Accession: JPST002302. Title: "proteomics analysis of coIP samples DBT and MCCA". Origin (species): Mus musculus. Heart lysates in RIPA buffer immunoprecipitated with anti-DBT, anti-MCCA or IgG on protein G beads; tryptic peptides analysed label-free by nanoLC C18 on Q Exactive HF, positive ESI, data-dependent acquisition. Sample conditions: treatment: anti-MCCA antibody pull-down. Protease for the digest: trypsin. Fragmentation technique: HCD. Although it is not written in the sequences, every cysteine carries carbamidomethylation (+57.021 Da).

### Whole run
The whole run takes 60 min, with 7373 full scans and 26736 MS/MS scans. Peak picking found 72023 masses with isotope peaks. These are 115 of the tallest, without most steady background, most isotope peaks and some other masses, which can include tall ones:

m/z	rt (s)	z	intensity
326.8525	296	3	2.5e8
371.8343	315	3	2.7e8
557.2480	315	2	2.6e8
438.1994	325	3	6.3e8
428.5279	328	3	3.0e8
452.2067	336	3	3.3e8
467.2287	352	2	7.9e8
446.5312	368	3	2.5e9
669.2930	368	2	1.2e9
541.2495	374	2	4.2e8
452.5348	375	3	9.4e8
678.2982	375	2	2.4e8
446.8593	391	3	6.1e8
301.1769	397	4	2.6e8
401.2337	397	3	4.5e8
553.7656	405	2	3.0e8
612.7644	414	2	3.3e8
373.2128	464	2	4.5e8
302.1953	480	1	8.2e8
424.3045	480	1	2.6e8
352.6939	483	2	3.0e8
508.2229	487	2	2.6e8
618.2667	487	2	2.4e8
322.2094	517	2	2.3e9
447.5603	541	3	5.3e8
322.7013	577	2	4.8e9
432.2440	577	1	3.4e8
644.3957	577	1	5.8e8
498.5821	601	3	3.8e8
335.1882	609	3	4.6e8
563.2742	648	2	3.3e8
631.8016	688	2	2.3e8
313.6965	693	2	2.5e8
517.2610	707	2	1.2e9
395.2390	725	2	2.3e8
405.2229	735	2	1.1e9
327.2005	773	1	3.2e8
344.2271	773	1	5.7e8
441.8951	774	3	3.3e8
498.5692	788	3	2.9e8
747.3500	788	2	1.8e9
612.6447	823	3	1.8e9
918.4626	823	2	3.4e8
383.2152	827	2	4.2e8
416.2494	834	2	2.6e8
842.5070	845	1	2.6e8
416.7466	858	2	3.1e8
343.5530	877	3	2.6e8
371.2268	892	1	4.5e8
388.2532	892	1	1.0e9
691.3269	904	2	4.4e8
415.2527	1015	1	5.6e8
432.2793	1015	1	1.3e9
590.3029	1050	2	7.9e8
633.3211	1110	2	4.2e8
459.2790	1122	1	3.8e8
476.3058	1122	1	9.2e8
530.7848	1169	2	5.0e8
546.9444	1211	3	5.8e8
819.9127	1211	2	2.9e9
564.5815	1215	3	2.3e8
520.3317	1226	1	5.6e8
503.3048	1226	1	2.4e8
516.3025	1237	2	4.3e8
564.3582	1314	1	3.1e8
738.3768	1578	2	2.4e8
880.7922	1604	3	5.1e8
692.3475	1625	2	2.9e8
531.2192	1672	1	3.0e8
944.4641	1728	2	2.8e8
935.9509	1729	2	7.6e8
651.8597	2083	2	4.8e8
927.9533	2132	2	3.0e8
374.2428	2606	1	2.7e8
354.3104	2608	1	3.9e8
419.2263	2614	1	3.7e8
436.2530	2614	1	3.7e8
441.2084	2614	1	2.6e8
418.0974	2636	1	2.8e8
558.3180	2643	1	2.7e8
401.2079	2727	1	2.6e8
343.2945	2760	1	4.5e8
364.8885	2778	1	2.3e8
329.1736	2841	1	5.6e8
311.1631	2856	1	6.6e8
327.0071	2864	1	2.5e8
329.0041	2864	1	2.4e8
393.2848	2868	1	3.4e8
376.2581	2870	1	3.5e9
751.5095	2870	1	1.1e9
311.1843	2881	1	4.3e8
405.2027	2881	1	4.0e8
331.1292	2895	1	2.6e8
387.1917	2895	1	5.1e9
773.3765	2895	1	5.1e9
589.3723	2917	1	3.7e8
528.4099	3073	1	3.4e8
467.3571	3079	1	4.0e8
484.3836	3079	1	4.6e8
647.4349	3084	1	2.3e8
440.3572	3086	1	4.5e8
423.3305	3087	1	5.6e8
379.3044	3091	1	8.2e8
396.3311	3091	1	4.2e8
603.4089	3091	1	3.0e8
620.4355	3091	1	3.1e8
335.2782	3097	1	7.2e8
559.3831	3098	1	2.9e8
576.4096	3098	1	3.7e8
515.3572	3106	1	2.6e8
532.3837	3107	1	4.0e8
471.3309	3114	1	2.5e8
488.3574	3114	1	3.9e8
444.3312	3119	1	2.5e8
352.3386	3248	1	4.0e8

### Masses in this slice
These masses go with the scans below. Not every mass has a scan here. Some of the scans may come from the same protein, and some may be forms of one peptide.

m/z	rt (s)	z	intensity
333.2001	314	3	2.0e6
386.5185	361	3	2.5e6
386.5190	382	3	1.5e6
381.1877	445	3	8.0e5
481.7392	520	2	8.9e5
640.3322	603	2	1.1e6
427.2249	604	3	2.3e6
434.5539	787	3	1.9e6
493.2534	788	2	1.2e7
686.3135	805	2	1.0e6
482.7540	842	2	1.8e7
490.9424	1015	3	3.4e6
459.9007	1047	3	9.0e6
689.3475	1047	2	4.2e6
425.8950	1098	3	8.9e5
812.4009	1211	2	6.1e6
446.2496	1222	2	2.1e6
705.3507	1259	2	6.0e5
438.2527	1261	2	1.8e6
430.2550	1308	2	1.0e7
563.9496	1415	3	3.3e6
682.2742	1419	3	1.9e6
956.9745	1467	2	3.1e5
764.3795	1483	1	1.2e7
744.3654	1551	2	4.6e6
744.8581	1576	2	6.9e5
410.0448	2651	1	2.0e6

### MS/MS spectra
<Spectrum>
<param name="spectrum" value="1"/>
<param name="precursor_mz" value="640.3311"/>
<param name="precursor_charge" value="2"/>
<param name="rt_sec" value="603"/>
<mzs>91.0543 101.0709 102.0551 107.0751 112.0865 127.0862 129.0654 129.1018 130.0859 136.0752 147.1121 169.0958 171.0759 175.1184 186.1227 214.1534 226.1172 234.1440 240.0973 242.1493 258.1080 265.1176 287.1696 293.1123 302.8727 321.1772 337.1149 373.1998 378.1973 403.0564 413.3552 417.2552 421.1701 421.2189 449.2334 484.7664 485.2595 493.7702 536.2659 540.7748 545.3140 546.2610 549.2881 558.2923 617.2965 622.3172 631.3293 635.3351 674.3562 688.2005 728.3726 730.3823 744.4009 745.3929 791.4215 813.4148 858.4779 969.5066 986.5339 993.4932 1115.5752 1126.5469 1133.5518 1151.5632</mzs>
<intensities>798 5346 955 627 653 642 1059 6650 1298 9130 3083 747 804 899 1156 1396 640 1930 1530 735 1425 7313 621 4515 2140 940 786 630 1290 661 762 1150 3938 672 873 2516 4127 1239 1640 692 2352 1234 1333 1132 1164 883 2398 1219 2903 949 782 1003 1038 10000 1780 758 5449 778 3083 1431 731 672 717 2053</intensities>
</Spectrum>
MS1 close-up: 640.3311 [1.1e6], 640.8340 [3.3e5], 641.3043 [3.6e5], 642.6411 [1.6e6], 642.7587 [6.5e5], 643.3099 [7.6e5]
Assignments: 147.1121 = y1+ +K, 234.1440 = y2+ +S, 321.1772 = y3+ +S, 378.1973 = y4+ +G, 449.2334 = y5+ +A, 536.2659 = y6+ +S, 635.3351 = y7+ +V, 791.4215 = y9+ +GV, 993.4932 = y10+ +W[+15.9949], 1151.5632 = y12+ +GT, 186.1227 = b2+ +KG, 287.1696 = b3+ +T, 546.2610 = b5+ +W[+15.9949]G, 744.4009 = b7+ +VV, 1133.5518 = b12+, 129.1018 = y1-H2O+, 130.0859 = y1-NH3+, 169.0958 = b2-NH3+, 813.4148 = b8-H2O+, 631.3293 = precursor-H2O++
Ranking:
  KGTW[+15.9949]GVVSAGSSK (very likely, 90%)

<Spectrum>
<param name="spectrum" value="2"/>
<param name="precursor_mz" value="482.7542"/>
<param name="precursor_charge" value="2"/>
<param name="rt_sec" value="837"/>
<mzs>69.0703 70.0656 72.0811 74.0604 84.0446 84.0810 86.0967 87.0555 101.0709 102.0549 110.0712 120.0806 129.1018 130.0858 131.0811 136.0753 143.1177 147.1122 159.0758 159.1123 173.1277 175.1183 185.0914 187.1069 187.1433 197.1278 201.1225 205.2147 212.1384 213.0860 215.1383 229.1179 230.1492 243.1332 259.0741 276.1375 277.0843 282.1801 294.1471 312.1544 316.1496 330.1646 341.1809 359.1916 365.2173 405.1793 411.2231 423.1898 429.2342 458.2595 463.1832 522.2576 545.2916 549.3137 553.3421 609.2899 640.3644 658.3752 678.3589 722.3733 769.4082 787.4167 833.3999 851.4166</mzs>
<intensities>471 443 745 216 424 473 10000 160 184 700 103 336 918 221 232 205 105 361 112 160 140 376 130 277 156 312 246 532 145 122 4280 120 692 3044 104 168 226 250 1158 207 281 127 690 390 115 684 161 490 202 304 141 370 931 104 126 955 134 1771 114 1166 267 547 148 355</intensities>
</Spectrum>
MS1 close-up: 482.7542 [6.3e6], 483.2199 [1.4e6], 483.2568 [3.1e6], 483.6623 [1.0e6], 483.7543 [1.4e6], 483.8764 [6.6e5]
Assignments: 147.1122 = y1+ +K, 294.1471 = y2+ +M[+15.9949], 423.1898 = y3+ +E, 522.2576 = y4+ +V, 609.2899 = y5+ +S, 722.3733 = y6+ +L, 851.4166 = y7+ +E, 243.1332 = b2+ +IE, 129.1018 = y1-H2O+, 130.0858 = y1-NH3+, 230.1492 = y2-CH4SO+, 276.1375 = y2-H2O+, 359.1916 = y3-CH4SO+, 405.1793 = y3-H2O+, 458.2595 = y4-CH4SO+, 545.2916 = y5-CH4SO+, 658.3752 = y6-CH4SO+, 787.4167 = y7-CH4SO+, 833.3999 = y7-H2O+, 215.1383 = a2+, 159.1123 = internal SV-CO, 173.1277 = internal LS-CO, 187.1069 = internal SV, 201.1225 = internal LS, 229.1179 = internal VE, 259.0741 = internal EM[+15.9949]-H2O, 277.0843 = internal EM[+15.9949], 312.1544 = internal ELS-H2O, 316.1496 = internal SVE, 330.1646 = internal ELS, 429.2342 = internal ELSV, 463.1832 = internal SVEM[+15.9949], 72.0811 = V immonium, 84.0446 = E-H2O immonium, 84.0810 = K-NH3 immonium, 86.0967 = L/I immonium, 102.0549 = E immonium
Ranking:
  IELSVEM[+15.9949]K (near certain, 99%)

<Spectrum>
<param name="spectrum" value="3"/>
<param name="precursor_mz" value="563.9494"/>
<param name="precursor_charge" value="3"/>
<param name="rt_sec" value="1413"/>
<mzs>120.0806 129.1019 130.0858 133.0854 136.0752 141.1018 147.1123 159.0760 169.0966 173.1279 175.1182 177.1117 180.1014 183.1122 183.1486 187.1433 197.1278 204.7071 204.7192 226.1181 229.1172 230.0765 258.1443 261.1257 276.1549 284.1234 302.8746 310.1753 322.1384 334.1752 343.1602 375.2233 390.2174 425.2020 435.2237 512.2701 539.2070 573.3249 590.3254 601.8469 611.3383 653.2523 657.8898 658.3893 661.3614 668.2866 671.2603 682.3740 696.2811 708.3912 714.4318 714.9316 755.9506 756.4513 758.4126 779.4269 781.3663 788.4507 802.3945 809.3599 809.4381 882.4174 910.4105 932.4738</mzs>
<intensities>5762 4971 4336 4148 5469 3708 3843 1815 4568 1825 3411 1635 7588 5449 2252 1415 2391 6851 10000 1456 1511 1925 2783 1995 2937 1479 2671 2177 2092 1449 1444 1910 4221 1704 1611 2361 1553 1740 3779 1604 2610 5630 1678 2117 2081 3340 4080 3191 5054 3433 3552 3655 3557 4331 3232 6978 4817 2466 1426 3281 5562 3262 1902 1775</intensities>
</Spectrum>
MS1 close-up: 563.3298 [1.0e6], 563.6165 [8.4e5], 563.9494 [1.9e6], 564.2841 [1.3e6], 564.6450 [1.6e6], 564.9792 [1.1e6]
Assignments: 147.1123 = y1+ +K, 276.1549 = y2+ +E, 375.2233 = y3+ +V, 708.3912 = y6+ +GYL, 809.4381 = y7+ +T, 169.0966 = b2+ +AP, 671.2603 = b8+, 129.1019 = y1-H2O+, 130.0858 = y1-NH3+, 258.1443 = y2-H2O+, 653.2523 = b8-H2O+, 141.1018 = a2+, 230.0765 = internal DGG, 284.1234 = internal PAD, 322.1384 = internal TGY, 334.1752 = internal GYL, 435.2237 = internal ITGY, 136.0752 = Y immonium
Ranking:
  APADDGGSPITGYLVEK (very likely, 90%)

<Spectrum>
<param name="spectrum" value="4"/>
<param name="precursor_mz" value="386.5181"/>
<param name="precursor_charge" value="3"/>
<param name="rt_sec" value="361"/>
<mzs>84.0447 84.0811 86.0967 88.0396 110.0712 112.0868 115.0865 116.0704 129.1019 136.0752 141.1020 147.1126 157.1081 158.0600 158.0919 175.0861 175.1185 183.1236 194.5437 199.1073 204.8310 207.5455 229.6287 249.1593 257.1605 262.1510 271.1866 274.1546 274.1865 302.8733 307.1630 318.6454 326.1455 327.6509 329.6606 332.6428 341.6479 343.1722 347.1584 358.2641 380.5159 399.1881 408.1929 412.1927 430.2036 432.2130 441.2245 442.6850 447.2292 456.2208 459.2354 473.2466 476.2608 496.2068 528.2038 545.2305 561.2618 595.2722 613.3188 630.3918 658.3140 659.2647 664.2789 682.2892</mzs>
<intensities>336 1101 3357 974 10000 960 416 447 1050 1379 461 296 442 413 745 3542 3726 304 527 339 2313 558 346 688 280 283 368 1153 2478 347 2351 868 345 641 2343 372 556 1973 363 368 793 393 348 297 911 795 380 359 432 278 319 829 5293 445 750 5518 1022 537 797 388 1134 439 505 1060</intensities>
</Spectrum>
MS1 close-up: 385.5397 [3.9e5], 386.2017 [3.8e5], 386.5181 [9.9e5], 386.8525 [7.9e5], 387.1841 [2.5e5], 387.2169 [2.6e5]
Assignments: 175.1185 = y1+ +R, 274.1865 = y2+ +V, 476.2608 = y3+ +W[+15.9949], 613.3188 = y4+ +H, 307.1630 = y4++, 408.1929 = y6++ +SD, 343.1722 = b3+ +RAD, 430.2036 = b4+ +S, 545.2305 = b5+ +D, 682.2892 = b6+ +H, 341.6479 = b6++, 442.6850 = b7++ +W[+15.9949], 157.1081 = y1-H2O+, 158.0919 = y1-NH3+, 257.1605 = y2-NH3+, 459.2354 = y3-NH3+, 399.1881 = y6-H2O++, 326.1455 = b3-NH3+, 412.1927 = b4-H2O+, 528.2038 = b5-NH3+, 664.2789 = b6-H2O+, 332.6428 = b6-H2O++, 380.5159 = precursor-H2O+++, 88.0396 = D immonium, 110.0712 = H immonium, 112.0868 = R-NH3 immonium
Ranking:
  RADSDHW[+15.9949]VR (very likely, 90%)

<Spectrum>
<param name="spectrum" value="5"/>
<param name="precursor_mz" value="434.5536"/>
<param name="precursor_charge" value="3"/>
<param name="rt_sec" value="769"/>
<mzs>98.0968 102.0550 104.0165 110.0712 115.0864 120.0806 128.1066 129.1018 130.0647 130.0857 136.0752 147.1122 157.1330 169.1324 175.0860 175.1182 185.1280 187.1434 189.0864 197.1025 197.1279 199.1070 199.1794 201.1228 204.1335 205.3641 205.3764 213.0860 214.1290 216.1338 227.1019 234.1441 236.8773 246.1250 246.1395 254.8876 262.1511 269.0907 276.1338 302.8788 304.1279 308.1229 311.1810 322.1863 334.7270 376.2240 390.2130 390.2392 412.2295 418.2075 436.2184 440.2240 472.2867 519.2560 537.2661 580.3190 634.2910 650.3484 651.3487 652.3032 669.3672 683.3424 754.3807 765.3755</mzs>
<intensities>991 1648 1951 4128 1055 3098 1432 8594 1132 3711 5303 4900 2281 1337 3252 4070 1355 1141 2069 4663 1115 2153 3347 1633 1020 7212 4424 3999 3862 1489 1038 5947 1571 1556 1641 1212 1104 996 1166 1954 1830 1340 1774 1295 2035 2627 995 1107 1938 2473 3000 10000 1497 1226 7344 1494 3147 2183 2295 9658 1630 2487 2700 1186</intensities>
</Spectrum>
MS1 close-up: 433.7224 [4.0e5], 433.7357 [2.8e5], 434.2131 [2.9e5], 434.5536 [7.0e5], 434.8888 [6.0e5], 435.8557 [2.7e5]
Assignments: 147.1122 = y1+ +K, 234.1441 = y2+ +S, 436.2184 = y3+ +W[+15.9949], 537.2661 = y4+ +T, 650.3484 = y5+ +I, 214.1290 = b2+ +GR, 311.1810 = b3+ +P, 440.2240 = b4+ +E, 652.3032 = b6+ +PD, 129.1018 = y1-H2O+, 130.0857 = y1-NH3+, 216.1338 = y2-H2O+, 418.2075 = y3-H2O+, 519.2560 = y4-H2O+, 197.1025 = b2-NH3+, 634.2910 = b6-H2O+, 412.2295 = a4+, 102.0550 = E immonium
Ranking:
  GRPEPDITW[+15.9949]SK (very likely, 90%)

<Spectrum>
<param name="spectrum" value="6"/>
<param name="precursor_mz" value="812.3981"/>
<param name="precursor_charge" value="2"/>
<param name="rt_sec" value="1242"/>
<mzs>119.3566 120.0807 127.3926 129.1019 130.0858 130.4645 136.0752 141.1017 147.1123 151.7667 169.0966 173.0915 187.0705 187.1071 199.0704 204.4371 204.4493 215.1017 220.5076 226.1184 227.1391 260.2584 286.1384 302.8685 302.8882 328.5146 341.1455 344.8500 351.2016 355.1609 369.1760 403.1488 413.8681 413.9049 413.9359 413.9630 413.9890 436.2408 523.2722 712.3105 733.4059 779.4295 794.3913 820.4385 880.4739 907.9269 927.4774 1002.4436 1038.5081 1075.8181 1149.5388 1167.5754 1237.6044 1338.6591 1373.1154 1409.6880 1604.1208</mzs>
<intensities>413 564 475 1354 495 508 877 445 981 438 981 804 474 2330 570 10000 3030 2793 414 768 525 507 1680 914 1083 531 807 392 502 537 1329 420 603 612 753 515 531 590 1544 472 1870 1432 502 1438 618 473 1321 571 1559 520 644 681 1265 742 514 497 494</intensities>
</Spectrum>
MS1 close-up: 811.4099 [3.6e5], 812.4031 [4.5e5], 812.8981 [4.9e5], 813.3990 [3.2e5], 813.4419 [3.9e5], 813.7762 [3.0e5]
Assignments: 147.1123 = y1+ +K, 436.2408 = y4+ +TTS, 523.2722 = y5+ +S, 733.4059 = y7+ +PL, 820.4385 = y8+ +S, 1038.5081 = y9+ +W[+31.9898], 1237.6044 = y11+ +AQ, 1338.6591 = y12+ +T, 1409.6880 = y13+ +A, 215.1017 = b2+ +DV, 286.1384 = b3+ +A, 129.1019 = y1-H2O+, 130.0858 = y1-NH3+, 1149.5388 = y10-NH3+, 369.1760 = b4-H2O+, 187.1071 = a2+
Ranking:
  DVATAQW[+31.9898]SPLSTTSK (very likely, 90%)

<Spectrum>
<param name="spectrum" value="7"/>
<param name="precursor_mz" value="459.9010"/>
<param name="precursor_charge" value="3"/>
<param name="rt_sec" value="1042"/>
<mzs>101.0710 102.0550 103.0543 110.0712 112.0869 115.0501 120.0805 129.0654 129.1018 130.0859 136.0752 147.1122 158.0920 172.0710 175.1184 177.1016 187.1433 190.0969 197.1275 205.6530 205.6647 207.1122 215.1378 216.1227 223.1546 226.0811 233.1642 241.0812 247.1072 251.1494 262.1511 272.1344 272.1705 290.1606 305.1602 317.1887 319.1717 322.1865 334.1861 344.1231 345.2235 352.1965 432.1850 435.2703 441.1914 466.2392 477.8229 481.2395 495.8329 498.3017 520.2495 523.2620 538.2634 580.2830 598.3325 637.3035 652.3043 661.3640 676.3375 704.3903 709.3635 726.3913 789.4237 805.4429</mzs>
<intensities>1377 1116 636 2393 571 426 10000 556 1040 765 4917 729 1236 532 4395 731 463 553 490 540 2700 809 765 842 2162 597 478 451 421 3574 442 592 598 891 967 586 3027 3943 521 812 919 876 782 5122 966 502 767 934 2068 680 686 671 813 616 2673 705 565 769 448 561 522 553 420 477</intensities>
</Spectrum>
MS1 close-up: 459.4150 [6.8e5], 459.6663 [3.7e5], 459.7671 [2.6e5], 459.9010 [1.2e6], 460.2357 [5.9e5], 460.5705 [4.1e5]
Assignments: 175.1184 = y1+ +R, 322.1865 = y2+ +F, 435.2703 = y3+ +L, 598.3325 = y4+ +Y, 726.3913 = y5+ +Q, 251.1494 = b2+ +HL, 352.1965 = b3+ +T, 481.2395 = b4+ +E, 538.2634 = b5+ +G, 652.3043 = b6+ +N, 158.0920 = y1-NH3+, 305.1602 = y2-NH3+, 709.3635 = y5-NH3+, 334.1861 = b3-H2O+, 520.2495 = b5-H2O+, 223.1546 = a2+, 172.0710 = internal GN, 187.1433 = internal LT-CO, 197.1275 = internal LT-H2O, 215.1378 = internal LT, 101.0710 = Q immonium, 102.0550 = E immonium, 110.0712 = H immonium, 112.0869 = R-NH3 immonium, 120.0805 = F immonium, 136.0752 = Y immonium
Ranking:
  HLTEGNQYLFR (near certain, 99%)

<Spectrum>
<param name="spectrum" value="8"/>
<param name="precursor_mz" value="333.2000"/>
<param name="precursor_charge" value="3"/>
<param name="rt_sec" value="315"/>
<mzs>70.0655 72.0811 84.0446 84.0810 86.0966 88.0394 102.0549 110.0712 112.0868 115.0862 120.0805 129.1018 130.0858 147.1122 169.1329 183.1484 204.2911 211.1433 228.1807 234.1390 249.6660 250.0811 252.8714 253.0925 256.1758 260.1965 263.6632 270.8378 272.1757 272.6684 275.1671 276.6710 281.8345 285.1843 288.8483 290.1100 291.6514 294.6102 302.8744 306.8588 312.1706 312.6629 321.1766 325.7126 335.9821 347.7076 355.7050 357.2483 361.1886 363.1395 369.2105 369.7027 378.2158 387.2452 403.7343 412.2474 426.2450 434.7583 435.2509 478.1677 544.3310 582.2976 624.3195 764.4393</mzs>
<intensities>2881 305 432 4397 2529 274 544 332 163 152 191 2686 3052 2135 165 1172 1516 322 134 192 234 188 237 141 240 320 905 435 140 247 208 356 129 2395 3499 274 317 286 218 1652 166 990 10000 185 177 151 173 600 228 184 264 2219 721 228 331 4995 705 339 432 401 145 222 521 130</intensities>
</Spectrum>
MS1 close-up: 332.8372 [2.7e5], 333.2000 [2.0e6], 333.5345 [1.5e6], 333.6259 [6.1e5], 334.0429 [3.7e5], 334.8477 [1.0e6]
Assignments: 147.1122 = y1+ +K, 260.1965 = y2+ +I, 357.2483 = y3+ +P, 256.1758 = b2+ +RV, 263.6632 = b4++ +NR, 321.1766 = b5++ +D, 369.7027 = b6++ +P, 426.2450 = b7++ +I, 129.1018 = y1-H2O+, 130.0858 = y1-NH3+, 120.0805 = b2-NH3++, 624.3195 = b5-NH3+, 312.1706 = b5-H2O++, 312.6629 = b5-NH3++, 361.1886 = b6-NH3++, 228.1807 = a2+, 183.1484 = internal PI-CO, 211.1433 = internal PI, 70.0655 = P immonium, 72.0811 = V immonium, 84.0810 = K-NH3 immonium, 86.0966 = L/I immonium, 88.0394 = D immonium, 112.0868 = R-NH3 immonium
Ranking:
  RVNRDPIK (near certain, 98%)

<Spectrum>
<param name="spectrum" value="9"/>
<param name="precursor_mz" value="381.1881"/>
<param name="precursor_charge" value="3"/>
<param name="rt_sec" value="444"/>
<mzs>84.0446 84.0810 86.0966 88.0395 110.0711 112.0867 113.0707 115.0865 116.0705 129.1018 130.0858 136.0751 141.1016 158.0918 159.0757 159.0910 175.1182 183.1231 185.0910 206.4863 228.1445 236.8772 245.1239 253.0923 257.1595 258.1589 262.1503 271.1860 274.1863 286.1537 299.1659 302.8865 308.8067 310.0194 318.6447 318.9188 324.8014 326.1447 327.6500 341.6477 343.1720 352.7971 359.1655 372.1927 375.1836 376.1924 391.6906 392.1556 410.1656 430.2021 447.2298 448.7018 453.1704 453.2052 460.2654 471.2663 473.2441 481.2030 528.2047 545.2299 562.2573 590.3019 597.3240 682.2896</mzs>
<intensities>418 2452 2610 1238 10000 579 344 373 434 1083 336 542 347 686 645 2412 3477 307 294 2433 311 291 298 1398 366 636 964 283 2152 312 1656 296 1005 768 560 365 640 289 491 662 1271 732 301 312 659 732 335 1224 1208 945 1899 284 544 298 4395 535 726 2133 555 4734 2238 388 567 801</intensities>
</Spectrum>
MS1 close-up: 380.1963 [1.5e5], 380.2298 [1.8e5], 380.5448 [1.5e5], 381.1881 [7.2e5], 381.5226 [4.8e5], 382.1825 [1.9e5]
Compared with scan 4, the neutral mass is about 15.99 Da lighter. Recurring here: that scan's b3+, b4+, b5+, b6+, b6++, y1+ and y2+. Moved by the same mass, divided by the ion's charge: scan 4's y3+ to 460.2654, y4+ to 597.3240, y4++ to 299.1659.
Assignments: 175.1182 = y1+ +R, 274.1863 = y2+ +V, 460.2654 = y3+ +W, 597.3240 = y4+ +H, 299.1659 = y4++, 228.1445 = b2+ +RA, 343.1720 = b3+ +D, 430.2021 = b4+ +S, 545.2299 = b5+ +D, 682.2896 = b6+ +H, 341.6477 = b6++, 158.0918 = y1-NH3+, 257.1595 = y2-NH3+, 448.7018 = y7-H2O++, 326.1447 = b3-NH3+, 528.2047 = b5-NH3+, 375.1836 = precursor-H2O+++, 253.0923 = internal DH, 258.1589 = internal WV-CO, 286.1537 = internal WV, 88.0395 = D immonium, 110.0711 = H immonium, 112.0867 = R-NH3 immonium, 159.0910 = W immonium
Ranking:
  RADSDHWVR (near certain, 99%)

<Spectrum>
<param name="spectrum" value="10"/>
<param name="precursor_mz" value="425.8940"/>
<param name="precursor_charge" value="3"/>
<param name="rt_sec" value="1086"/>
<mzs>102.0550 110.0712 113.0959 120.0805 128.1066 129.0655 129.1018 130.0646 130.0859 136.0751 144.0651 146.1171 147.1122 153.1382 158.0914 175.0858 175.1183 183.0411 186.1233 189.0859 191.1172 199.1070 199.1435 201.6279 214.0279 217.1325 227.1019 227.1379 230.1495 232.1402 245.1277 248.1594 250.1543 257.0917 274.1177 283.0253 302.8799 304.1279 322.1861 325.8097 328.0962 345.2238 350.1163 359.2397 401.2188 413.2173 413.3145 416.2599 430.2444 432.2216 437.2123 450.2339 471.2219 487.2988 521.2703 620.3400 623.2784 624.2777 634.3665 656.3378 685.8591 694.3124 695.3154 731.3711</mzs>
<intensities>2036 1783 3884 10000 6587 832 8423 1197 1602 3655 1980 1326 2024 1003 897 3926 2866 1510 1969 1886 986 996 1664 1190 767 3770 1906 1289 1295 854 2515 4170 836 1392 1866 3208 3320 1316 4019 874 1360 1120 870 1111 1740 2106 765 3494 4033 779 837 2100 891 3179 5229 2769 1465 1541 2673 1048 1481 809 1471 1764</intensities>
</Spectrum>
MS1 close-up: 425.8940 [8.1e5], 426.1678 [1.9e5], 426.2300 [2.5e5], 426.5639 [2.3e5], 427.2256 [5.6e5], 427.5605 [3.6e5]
Assignments: 147.1122 = y1+ +K, 248.1594 = y2+ +T, 450.2339 = y3+ +W[+15.9949], 521.2703 = y4+ +A, 620.3400 = y5+ +V, 186.1233 = b2+ +GK, 430.2444 = b4+ +PF, 656.3378 = b6+ +PE, 129.1018 = y1-H2O+, 130.0859 = y1-NH3+, 230.1495 = y2-H2O+, 432.2216 = y3-H2O+, 731.3711 = y6-H2O+, 413.2173 = b4-NH3+, 471.2219 = internal PFPE, 102.0550 = E immonium, 120.0805 = F immonium
Ranking:
  GKPFPEVAW[+15.9949]TK (very likely, 90%)

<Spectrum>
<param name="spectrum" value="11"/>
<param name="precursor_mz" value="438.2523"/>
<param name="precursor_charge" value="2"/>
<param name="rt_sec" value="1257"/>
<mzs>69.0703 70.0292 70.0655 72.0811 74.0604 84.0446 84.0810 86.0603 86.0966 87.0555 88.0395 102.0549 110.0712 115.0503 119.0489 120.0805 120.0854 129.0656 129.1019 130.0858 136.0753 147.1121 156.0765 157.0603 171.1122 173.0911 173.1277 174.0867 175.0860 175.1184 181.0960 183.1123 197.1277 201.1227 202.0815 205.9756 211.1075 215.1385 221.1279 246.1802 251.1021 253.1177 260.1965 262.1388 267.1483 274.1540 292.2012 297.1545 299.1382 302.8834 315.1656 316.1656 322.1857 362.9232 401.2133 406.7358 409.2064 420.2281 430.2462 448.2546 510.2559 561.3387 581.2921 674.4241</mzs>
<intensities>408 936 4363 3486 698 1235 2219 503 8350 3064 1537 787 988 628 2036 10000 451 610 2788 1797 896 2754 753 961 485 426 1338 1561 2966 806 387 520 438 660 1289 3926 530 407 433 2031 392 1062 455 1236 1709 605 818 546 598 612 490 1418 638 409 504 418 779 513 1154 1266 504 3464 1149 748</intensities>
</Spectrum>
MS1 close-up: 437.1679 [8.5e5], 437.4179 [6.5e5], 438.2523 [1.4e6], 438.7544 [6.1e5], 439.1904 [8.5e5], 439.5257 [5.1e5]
Assignments: 147.1121 = y1+ +K, 246.1802 = y2+ +V, 448.2546 = y3+ +W[+15.9949], 561.3387 = y4+ +L, 674.4241 = y5+ +L, 202.0815 = b2+ +NS, 315.1656 = b3+ +L, 129.1019 = y1-H2O+, 130.0858 = y1-NH3+, 430.2462 = y3-H2O+, 297.1545 = b3-H2O+, 87.0555 = a1+, 174.0867 = a2+, 72.0811 = V immonium, 84.0810 = K-NH3 immonium, 86.0966 = L/I immonium
Ranking:
  NSLLW[+15.9949]VK (toss-up, 45%)
  NSILW[+15.9949]VK (toss-up, 45%)

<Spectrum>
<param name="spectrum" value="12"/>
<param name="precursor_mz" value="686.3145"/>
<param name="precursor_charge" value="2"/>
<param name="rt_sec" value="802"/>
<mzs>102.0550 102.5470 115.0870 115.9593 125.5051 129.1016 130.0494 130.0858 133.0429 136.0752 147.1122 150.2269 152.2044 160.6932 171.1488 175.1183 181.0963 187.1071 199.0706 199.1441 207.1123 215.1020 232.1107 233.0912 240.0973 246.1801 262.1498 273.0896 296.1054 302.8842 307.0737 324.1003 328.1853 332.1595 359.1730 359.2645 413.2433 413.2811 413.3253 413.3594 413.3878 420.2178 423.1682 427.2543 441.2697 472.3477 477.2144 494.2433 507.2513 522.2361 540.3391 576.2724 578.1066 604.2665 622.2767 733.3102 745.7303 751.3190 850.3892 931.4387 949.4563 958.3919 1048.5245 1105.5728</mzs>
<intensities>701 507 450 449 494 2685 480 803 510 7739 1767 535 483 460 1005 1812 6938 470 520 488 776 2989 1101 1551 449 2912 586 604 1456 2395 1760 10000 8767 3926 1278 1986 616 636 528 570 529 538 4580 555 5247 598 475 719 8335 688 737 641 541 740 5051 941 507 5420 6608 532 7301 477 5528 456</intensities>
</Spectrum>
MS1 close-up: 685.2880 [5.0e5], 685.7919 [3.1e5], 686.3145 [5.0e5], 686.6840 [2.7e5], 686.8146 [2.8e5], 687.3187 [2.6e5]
Assignments: 175.1183 = y1+ +R, 262.1498 = y2+ +S, 420.2178 = y4+ +TG, 507.2513 = y5+ +S, 622.2767 = y6+ +N[+0.9840], 751.3190 = y7+ +E, 850.3892 = y8+ +V, 949.4563 = y9+ +V, 1048.5245 = y10+ +V, 324.1003 = b2+ +YC, 423.1682 = b3+ +V, 522.2361 = b4+ +V, 604.2665 = y6-H2O+, 733.3102 = y7-H2O+, 931.4387 = y9-H2O+, 296.1054 = a2+, 494.2433 = a4+, 171.1488 = internal VV-CO, 199.1441 = internal VV, 328.1853 = internal VVE, 359.1730 = internal CVV, 427.2543 = internal VVVE, 102.0550 = E immonium, 133.0429 = C(cam) immonium, 136.0752 = Y immonium
Ranking:
  YCVVVEN[+0.9840]STGSR (near certain, 99%)

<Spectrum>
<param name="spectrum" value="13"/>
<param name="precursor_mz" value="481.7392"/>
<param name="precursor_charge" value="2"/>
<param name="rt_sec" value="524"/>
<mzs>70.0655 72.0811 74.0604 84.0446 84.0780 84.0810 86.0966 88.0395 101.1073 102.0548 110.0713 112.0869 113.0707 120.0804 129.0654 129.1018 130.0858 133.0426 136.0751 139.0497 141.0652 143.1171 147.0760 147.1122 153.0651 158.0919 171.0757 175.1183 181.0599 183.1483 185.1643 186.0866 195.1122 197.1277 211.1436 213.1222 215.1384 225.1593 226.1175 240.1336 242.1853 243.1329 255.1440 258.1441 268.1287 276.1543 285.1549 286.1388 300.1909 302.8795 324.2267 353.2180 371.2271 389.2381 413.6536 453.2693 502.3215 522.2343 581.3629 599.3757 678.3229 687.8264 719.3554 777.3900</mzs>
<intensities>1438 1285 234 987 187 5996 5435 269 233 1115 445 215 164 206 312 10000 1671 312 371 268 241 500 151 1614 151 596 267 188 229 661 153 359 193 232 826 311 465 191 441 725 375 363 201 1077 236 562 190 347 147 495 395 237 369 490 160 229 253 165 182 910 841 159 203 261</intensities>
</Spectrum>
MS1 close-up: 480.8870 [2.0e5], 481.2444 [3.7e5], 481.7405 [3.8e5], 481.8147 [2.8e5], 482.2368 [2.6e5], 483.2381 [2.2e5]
Assignments: 175.1183 = y1+ +R, 522.2343 = y4+ +SM[+31.9898]P, 678.3229 = y6+ +GV, 777.3900 = y7+ +V, 186.0866 = b2+ +NA, 285.1549 = b3+ +V, 255.1440 = y2-NH3+, 268.1287 = b3-NH3+, 158.0919 = a2+, 70.0655 = P immonium, 72.0811 = V immonium, 112.0869 = R-NH3 immonium
Ranking:
  NAVGVSM[+31.9898]PR (long shot, 35%)
  another sequence or form (likely, 65%)

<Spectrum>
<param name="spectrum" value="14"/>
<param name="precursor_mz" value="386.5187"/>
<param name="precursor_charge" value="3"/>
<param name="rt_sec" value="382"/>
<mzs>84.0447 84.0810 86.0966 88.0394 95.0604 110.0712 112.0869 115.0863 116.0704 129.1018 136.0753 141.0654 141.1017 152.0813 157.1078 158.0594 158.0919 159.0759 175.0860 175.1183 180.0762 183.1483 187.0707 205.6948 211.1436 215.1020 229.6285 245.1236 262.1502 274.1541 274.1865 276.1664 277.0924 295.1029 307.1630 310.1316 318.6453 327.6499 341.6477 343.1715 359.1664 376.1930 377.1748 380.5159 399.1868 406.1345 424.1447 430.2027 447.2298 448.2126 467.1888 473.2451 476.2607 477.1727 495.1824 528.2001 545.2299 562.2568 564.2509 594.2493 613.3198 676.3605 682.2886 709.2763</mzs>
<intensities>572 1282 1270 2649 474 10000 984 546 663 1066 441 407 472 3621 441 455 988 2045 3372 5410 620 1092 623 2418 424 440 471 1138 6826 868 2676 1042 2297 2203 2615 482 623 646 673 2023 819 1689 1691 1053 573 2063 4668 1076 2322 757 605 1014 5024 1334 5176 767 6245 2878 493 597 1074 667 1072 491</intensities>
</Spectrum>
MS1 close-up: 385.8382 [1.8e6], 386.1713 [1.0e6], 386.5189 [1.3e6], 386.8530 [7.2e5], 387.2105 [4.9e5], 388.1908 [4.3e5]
The same precursor as scan 4 and at about the same time. The peaks in common include scan 4's b5+, b6+, b6++, y1+, y2+, y3+, y4+ and y4++.
Assignments: 175.1183 = y1+ +R, 274.1865 = y2+ +V, 476.2607 = y3+ +W[+15.9949], 613.3198 = y4+ +H, 307.1630 = y4++, 343.1715 = b3+ +RAD, 430.2027 = b4+ +S, 545.2299 = b5+ +D, 682.2886 = b6+ +H, 341.6477 = b6++, 157.1078 = y1-H2O+, 158.0919 = y1-NH3+, 399.1868 = y6-H2O++, 528.2001 = b5-NH3+, 380.5159 = precursor-H2O+++, 88.0394 = D immonium, 110.0712 = H immonium, 112.0869 = R-NH3 immonium
Ranking:
  RADSDHW[+15.9949]VR (very likely, 90%)

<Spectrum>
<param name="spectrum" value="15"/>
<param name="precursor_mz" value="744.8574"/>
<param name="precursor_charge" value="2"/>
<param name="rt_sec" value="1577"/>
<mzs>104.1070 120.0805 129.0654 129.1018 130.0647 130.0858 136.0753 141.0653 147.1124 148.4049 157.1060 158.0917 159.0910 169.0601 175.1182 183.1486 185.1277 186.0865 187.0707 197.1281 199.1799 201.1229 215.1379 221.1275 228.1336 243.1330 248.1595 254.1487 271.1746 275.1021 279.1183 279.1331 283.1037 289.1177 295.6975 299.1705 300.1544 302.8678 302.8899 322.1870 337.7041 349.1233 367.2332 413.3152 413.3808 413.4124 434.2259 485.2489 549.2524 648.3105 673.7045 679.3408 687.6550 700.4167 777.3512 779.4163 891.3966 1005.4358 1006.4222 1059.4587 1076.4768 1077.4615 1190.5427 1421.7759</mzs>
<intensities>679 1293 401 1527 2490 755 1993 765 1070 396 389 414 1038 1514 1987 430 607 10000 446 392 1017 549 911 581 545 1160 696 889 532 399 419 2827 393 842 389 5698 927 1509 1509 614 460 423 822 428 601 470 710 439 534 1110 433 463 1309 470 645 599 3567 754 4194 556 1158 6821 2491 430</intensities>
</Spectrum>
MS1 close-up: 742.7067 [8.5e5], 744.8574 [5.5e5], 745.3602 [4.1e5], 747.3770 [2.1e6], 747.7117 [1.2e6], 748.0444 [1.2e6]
Assignments: 175.1182 = y1+ +R, 322.1870 = y2+ +F, 485.2489 = y3+ +Y, 648.3105 = y4+ +Y, 777.3512 = y5+ +E, 891.3966 = y6+ +N, 1006.4222 = y7+ +N[+0.9840], 1077.4615 = y8+ +A, 1190.5427 = y9+ +L, 186.0865 = b2+ +AN, 299.1705 = b3+ +L, 157.1060 = y1-H2O+, 169.0601 = b2-NH3+, 158.0917 = a2+, 271.1746 = a3+, 185.1277 = internal LA, 187.0707 = internal AN[+0.9840], 228.1336 = internal NL, 300.1544 = internal LAN[+0.9840], 120.0805 = F immonium, 136.0753 = Y immonium
Ranking:
  ANLLAN[+0.9840]NEYYFR (near certain, 99%)

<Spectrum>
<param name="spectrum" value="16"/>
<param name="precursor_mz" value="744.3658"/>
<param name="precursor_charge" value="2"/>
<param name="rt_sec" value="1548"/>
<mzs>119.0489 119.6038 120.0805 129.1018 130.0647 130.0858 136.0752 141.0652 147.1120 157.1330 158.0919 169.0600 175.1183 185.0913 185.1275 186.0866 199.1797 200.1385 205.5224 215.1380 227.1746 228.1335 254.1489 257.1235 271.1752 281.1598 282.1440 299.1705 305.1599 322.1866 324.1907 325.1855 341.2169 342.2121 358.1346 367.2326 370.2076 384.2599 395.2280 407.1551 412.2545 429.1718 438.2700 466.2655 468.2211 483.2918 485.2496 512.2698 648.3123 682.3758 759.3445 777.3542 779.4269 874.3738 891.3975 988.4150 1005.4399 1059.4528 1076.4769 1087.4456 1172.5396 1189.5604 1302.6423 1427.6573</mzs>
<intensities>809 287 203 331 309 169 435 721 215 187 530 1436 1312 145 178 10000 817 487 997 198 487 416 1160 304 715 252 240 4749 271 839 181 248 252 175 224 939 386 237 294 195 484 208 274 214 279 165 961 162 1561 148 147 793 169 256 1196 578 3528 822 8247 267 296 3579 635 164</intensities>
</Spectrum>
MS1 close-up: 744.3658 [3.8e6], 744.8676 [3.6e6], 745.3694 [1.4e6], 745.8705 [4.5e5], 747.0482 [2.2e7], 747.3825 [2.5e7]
Against scan 15, this peptide measures about 0.98 Da lighter. The peaks in common include that scan's b2+, b3+, y1+, y2+, y3+, y4+, y5+ and y6+. Moved by the same mass: that scan's y7+ to 1005.4399, y8+ to 1076.4769, y9+ to 1189.5604.
Assignments: 175.1183 = y1+ +R, 322.1866 = y2+ +F, 485.2496 = y3+ +Y, 648.3123 = y4+ +Y, 777.3542 = y5+ +E, 891.3975 = y6+ +N, 1005.4399 = y7+ +N, 1076.4769 = y8+ +A, 1189.5604 = y9+ +L, 1302.6423 = y10+ +L, 186.0866 = b2+ +AN, 299.1705 = b3+ +L, 412.2545 = b4+ +L, 483.2918 = b5+ +A, 305.1599 = y2-NH3+, 468.2211 = y3-NH3+, 759.3445 = y5-H2O+, 874.3738 = y6-NH3+, 988.4150 = y7-NH3+, 1059.4528 = y8-NH3+, 1172.5396 = y9-NH3+, 169.0600 = b2-NH3+, 281.1598 = b3-H2O+, 282.1440 = b3-NH3+, 395.2280 = b4-NH3+, 466.2655 = b5-NH3+, 158.0919 = a2+, 271.1752 = a3+, 384.2599 = a4+, 157.1330 = internal LA-CO, 185.1275 = internal LA, 199.1797 = internal LL-CO, 200.1385 = internal NL-CO, 227.1746 = internal LL, 228.1335 = internal NL, 341.2169 = internal NLL, 358.1346 = internal NNE, 407.1551 = internal NEY, 429.1718 = internal ANNE, 120.0805 = F immonium, 136.0752 = Y immonium
Ranking:
  ANLLANNEYYFR (near certain, 99%)

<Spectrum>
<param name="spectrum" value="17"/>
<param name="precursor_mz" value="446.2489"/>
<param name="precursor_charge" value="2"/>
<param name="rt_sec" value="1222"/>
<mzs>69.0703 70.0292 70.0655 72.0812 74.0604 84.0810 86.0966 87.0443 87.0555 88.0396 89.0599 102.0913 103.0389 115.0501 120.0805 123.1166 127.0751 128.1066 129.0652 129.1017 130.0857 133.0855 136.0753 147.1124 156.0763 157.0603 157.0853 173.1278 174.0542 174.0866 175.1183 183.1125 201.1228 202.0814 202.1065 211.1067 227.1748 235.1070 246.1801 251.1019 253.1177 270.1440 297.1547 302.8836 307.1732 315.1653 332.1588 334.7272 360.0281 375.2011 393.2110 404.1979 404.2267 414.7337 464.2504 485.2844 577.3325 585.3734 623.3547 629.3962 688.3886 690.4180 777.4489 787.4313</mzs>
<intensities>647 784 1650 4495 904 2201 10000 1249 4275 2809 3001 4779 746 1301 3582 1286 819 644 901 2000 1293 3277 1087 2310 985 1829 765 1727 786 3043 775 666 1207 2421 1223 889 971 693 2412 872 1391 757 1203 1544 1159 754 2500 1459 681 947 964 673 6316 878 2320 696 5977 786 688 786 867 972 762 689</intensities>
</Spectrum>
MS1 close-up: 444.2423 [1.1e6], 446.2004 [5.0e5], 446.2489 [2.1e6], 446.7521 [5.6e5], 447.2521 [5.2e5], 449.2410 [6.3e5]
Assignments: 147.1124 = y1+ +K, 246.1801 = y2+ +V, 464.2504 = y3+ +W[+31.9898], 577.3325 = y4+ +L, 690.4180 = y5+ +L, 777.4489 = y6+ +S, 202.0814 = b2+ +NS, 315.1653 = b3+ +L, 129.1017 = y1-H2O+, 130.0857 = y1-NH3+, 297.1547 = b3-H2O+, 87.0555 = a1+, 174.0866 = a2+, 72.0812 = V immonium, 84.0810 = K-NH3 immonium, 86.0966 = L/I immonium
Ranking:
  NSLLW[+31.9898]VK (toss-up, 45%)
  NSILW[+31.9898]VK (toss-up, 45%)

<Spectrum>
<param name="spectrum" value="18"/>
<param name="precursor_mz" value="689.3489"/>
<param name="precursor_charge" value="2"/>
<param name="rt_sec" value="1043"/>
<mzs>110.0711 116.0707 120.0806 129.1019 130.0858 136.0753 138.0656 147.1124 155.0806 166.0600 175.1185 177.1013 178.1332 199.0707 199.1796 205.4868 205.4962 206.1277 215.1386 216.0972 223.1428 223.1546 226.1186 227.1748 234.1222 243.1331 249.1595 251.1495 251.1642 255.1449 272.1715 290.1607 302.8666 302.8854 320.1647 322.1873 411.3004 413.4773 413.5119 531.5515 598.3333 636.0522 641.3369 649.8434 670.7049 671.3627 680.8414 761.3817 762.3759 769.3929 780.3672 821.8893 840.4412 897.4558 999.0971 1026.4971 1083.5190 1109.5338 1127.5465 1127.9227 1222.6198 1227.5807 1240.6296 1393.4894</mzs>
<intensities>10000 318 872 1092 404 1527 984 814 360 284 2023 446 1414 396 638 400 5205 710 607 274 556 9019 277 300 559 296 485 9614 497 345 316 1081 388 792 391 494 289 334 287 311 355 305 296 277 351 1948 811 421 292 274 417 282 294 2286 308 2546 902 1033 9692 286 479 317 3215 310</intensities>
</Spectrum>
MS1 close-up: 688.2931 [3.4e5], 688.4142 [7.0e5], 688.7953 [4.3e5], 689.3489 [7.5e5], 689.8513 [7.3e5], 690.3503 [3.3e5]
Same neutral mass as scan 7, in a different charge state and at about the same time. Shared peaks include scan 7's b2+, y1+, y2+ and y4+.
Assignments: 175.1185 = y1+ +R, 322.1873 = y2+ +F, 598.3333 = y4+ +YL, 840.4412 = y6+ +NQ, 897.4558 = y7+ +G, 1026.4971 = y8+ +E, 1127.5465 = y9+ +T, 1240.6296 = y10+ +L, 251.1495 = b2+ +HL, 780.3672 = b7+, 1109.5338 = y9-H2O+, 1222.6198 = y10-H2O+, 223.1546 = a2+, 215.1386 = internal LT, 110.0711 = H immonium, 120.0806 = F immonium, 136.0753 = Y immonium
Ranking:
  HLTEGNQYLFR (near certain, 99%)

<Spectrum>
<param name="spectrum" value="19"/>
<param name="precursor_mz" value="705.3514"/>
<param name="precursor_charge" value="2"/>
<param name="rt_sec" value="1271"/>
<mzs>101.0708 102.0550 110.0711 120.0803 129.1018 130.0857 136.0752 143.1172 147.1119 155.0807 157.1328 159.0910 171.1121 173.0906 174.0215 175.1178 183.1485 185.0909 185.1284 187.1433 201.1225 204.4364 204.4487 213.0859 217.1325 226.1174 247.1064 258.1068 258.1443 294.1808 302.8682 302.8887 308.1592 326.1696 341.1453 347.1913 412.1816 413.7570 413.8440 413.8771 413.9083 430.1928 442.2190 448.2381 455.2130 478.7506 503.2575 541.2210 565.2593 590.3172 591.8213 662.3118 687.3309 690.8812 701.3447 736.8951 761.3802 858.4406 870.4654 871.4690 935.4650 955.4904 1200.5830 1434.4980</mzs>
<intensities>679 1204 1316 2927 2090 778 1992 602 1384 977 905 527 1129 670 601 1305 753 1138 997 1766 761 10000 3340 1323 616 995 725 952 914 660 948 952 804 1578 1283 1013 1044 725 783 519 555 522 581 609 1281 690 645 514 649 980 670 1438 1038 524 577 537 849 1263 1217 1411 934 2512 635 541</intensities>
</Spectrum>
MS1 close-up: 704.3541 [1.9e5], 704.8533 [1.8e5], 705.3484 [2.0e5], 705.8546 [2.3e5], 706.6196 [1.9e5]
Assignments: 147.1119 = y1+ +K, 294.1808 = y2+ +F, 761.3802 = y7+, 858.4406 = y8+ +P, 955.4904 = y9+ +P, 213.0859 = b2+ +DP, 326.1696 = b3+ +I, 455.2130 = b4+ +E, 129.1018 = y1-H2O+, 130.0857 = y1-NH3+, 687.3309 = y6-NH3+, 308.1592 = b3-H2O+, 185.0909 = a2+, 565.2593 = internal PGPPTN[+0.9840], 102.0550 = E immonium, 120.0803 = F immonium
Ranking:
  DPIEPPGPPTN[+0.9840]FK (very likely, 90%)

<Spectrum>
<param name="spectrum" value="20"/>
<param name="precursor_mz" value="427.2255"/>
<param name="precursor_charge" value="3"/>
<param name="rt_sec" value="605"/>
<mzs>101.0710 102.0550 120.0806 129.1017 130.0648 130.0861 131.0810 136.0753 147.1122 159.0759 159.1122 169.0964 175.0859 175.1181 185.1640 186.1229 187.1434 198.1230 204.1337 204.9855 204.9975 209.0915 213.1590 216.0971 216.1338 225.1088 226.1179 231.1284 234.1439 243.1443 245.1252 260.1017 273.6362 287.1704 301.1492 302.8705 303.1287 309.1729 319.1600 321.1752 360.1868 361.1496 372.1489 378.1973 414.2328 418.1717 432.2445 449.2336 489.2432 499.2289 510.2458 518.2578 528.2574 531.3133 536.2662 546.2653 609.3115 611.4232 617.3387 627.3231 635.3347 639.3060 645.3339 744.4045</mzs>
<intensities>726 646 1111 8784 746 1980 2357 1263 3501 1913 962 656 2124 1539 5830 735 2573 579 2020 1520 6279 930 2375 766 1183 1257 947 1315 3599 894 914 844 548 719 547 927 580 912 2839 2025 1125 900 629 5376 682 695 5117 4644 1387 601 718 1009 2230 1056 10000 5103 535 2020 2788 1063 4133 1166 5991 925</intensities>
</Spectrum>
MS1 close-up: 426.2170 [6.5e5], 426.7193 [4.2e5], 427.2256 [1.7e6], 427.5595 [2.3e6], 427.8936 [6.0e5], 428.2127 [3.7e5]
Same neutral mass as scan 1, in a different charge state and at about the same time. Recurring here: scan 1's b7+, y1+, y2+, y3+, y4+, y5+, y6+ and y7+.
Assignments: 147.1122 = y1+ +K, 234.1439 = y2+ +S, 321.1752 = y3+ +S, 378.1973 = y4+ +G, 449.2336 = y5+ +A, 536.2662 = y6+ +S, 635.3347 = y7+ +V, 186.1229 = b2+ +KG, 287.1704 = b3+ +T, 489.2432 = b4+ +W[+15.9949], 245.1252 = b4++, 546.2653 = b5+ +G, 273.6362 = b5++, 645.3339 = b6+ +V, 744.4045 = b7+ +V, 129.1017 = y1-H2O+, 130.0861 = y1-NH3+, 216.1338 = y2-H2O+, 360.1868 = y4-H2O+, 518.2578 = y6-H2O+, 169.0964 = b2-NH3+, 528.2574 = b5-H2O+, 627.3231 = b6-H2O+, 617.3387 = a6+, 131.0810 = internal GT-CO, 159.0759 = internal GT, 216.0971 = internal SAG, 260.1017 = internal W[+15.9949]G, 303.1287 = internal SAGS, 361.1496 = internal GTW[+15.9949], 418.1717 = internal GTW[+15.9949]G
Ranking:
  KGTW[+15.9949]GVVSAGSSK (very likely, 90%)

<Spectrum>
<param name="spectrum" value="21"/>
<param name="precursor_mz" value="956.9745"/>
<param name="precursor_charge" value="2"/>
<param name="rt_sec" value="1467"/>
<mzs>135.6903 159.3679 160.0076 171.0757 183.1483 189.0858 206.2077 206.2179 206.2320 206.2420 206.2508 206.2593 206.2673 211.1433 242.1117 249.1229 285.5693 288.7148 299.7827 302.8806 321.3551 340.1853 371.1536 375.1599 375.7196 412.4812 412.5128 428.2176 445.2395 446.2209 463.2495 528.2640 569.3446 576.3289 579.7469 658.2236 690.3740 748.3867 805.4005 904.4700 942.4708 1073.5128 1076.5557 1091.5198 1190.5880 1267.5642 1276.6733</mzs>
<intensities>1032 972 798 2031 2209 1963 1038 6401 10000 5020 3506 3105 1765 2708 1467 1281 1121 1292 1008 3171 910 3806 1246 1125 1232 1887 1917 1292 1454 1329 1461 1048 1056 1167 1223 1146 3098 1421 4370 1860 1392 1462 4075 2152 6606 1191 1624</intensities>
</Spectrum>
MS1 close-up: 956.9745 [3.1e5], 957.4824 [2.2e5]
Assignments: 463.2495 = y5+, 576.3289 = y6+ +L, 690.3740 = y7+ +N, 805.4005 = y8+ +N[+0.9840], 904.4700 = y9+ +V, 1076.5557 = y11+ +TA, 1276.6733 = y13+ +SI, 445.2395 = y5-H2O+, 446.2209 = y5-NH3+
Ranking:
  SDTGLYSITAVN[+0.9840]NLGTASK (very likely, 85%)
  another sequence or form (long shot, 15%)

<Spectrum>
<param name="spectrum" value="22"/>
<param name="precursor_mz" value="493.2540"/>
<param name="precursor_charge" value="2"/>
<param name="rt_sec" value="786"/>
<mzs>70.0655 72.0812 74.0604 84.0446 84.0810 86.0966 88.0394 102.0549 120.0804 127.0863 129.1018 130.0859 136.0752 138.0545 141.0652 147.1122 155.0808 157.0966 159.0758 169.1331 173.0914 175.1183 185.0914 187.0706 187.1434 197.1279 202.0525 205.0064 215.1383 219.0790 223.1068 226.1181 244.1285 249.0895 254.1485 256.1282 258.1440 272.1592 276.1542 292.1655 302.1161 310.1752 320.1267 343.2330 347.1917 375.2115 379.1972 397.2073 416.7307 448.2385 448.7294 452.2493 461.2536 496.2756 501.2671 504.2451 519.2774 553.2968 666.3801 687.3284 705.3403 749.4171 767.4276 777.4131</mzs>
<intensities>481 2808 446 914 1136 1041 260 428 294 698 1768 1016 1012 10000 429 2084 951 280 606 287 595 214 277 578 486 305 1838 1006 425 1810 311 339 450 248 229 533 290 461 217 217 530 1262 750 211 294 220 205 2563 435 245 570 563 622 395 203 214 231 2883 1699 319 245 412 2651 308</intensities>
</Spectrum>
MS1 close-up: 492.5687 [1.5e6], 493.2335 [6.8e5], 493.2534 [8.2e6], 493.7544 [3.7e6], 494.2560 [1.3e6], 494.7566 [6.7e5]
Assignments: 147.1122 = y1+ +K, 310.1752 = y2+ +Y, 397.2073 = y3+ +S, 496.2756 = y4+ +V, 553.2968 = y5+ +G, 666.3801 = y6+ +L, 767.4276 = y7+ +T, 219.0790 = b2+ +AM[+15.9949], 320.1267 = b3+ +T, 129.1018 = y1-H2O+, 130.0859 = y1-NH3+, 292.1655 = y2-H2O+, 379.1972 = y3-H2O+, 749.4171 = y7-H2O+, 375.2115 = y7-H2O++, 448.7294 = y8-H2O++, 155.0808 = b2-CH4SO+, 256.1282 = b3-CH4SO+, 302.1161 = b3-H2O+, 461.2536 = precursor-CH4SO++, 157.0966 = internal GV, 187.1434 = internal TL-CO, 197.1279 = internal TL-H2O, 215.1383 = internal TL, 226.1181 = internal GVS-H2O, 244.1285 = internal GVS, 249.0895 = internal M[+15.9949]T, 254.1485 = internal TLG-H2O, 272.1592 = internal TLG, 72.0812 = V immonium, 74.0604 = T immonium, 84.0810 = K-NH3 immonium, 86.0966 = L/I immonium, 136.0752 = Y immonium
Ranking:
  AM[+15.9949]TLGVSYK (near certain, 99%)

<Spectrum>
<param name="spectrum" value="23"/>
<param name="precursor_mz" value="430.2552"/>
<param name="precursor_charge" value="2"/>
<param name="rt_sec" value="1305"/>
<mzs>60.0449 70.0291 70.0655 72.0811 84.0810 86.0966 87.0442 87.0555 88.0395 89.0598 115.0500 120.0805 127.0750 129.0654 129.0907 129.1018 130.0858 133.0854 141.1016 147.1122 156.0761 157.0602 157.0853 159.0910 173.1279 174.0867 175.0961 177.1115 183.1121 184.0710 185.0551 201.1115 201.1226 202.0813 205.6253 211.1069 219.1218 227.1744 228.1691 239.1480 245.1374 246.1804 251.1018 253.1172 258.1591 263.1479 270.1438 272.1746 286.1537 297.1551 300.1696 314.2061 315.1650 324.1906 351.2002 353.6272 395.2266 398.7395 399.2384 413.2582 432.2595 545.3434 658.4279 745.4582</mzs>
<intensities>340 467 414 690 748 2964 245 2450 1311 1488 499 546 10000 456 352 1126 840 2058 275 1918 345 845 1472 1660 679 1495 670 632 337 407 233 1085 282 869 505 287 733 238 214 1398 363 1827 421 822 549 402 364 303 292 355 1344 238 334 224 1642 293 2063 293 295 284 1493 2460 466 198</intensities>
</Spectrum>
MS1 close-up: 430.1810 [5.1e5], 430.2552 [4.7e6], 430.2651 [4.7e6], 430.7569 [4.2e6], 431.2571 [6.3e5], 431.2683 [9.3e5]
Assignments: 147.1122 = y1+ +K, 246.1804 = y2+ +V, 432.2595 = y3+ +W, 545.3434 = y4+ +L, 658.4279 = y5+ +L, 745.4582 = y6+ +S, 202.0813 = b2+ +NS, 315.1650 = b3+ +L, 129.1018 = y1-H2O+, 130.0858 = y1-NH3+, 228.1691 = y2-H2O+, 184.0710 = b2-H2O+, 185.0551 = b2-NH3+, 297.1551 = b3-H2O+, 87.0555 = a1+, 174.0867 = a2+, 314.2061 = internal SLL, 399.2384 = internal LWV, 60.0449 = S immonium, 72.0811 = V immonium, 84.0810 = K-NH3 immonium, 86.0966 = L/I immonium, 159.0910 = W immonium
Ranking:
  NSLLWVK (toss-up, 50%)
  NSILWVK (toss-up, 50%)

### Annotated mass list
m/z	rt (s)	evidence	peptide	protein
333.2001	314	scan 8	RVNRDPIK	Ttn
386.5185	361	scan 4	RADSDHW[+15.9949]VR	Ttn
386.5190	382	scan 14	RADSDHW[+15.9949]VR	Ttn
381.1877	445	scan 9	RADSDHWVR	Ttn
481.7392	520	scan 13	NAVGVSM[+31.9898]PR (only a guess)	Ttn, if the peptide is right
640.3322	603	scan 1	KGTW[+15.9949]GVVSAGSSK	Ttn
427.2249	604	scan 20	KGTW[+15.9949]GVVSAGSSK	Ttn
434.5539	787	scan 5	GRPEPDITW[+15.9949]SK	Ttn
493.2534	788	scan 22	AM[+15.9949]TLGVSYK	Ttn
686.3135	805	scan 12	YCVVVEN[+0.9840]STGSR	Ttn
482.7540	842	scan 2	IELSVEM[+15.9949]K	Ttn
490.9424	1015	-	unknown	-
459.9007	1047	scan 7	HLTEGNQYLFR	Ttn
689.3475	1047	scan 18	HLTEGNQYLFR	Ttn
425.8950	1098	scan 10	GKPFPEVAW[+15.9949]TK	Ttn
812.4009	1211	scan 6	DVATAQW[+31.9898]SPLSTTSK	Ttn
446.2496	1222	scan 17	NSLLW[+31.9898]VK (I or L uncertain)	Ttn (or a close relative)
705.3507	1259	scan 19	DPIEPPGPPTN[+0.9840]FK	Ttn
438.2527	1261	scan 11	NSLLW[+15.9949]VK (I or L uncertain)	Ttn (or a close relative)
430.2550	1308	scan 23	NSLLWVK (I or L uncertain)	Ttn (or a close relative)
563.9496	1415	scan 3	APADDGGSPITGYLVEK	Ttn
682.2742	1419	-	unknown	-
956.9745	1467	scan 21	SDTGLYSITAVN[+0.9840]NLGTASK	Ttn
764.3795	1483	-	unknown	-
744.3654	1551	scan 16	ANLLANNEYYFR	Ttn
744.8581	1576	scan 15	ANLLAN[+0.9840]NEYYFR	Ttn
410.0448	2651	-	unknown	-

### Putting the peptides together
- Scans 1, 2, 3, 4, 5, 6, 7, 8, 9, 10, 11, 12, 14, 15, 16, 17, 18, 19, 20, 21, 22 and 23: 15 peptides of Titin (Ttn, A2ASS6). These scans cover residues 17978-17996, 18154-18170, 18678-18689, 19139-19153, 19161-19171, 19437-19449, 19723-19733, 19851-19862, 20016-20026, 20281-20293, 20923-20929, 21084-21091, 21299-21315 and 21418-21426 of its 35213 residues. 1 of the peptides could also come from a close relative. Scan 13 may belong here too.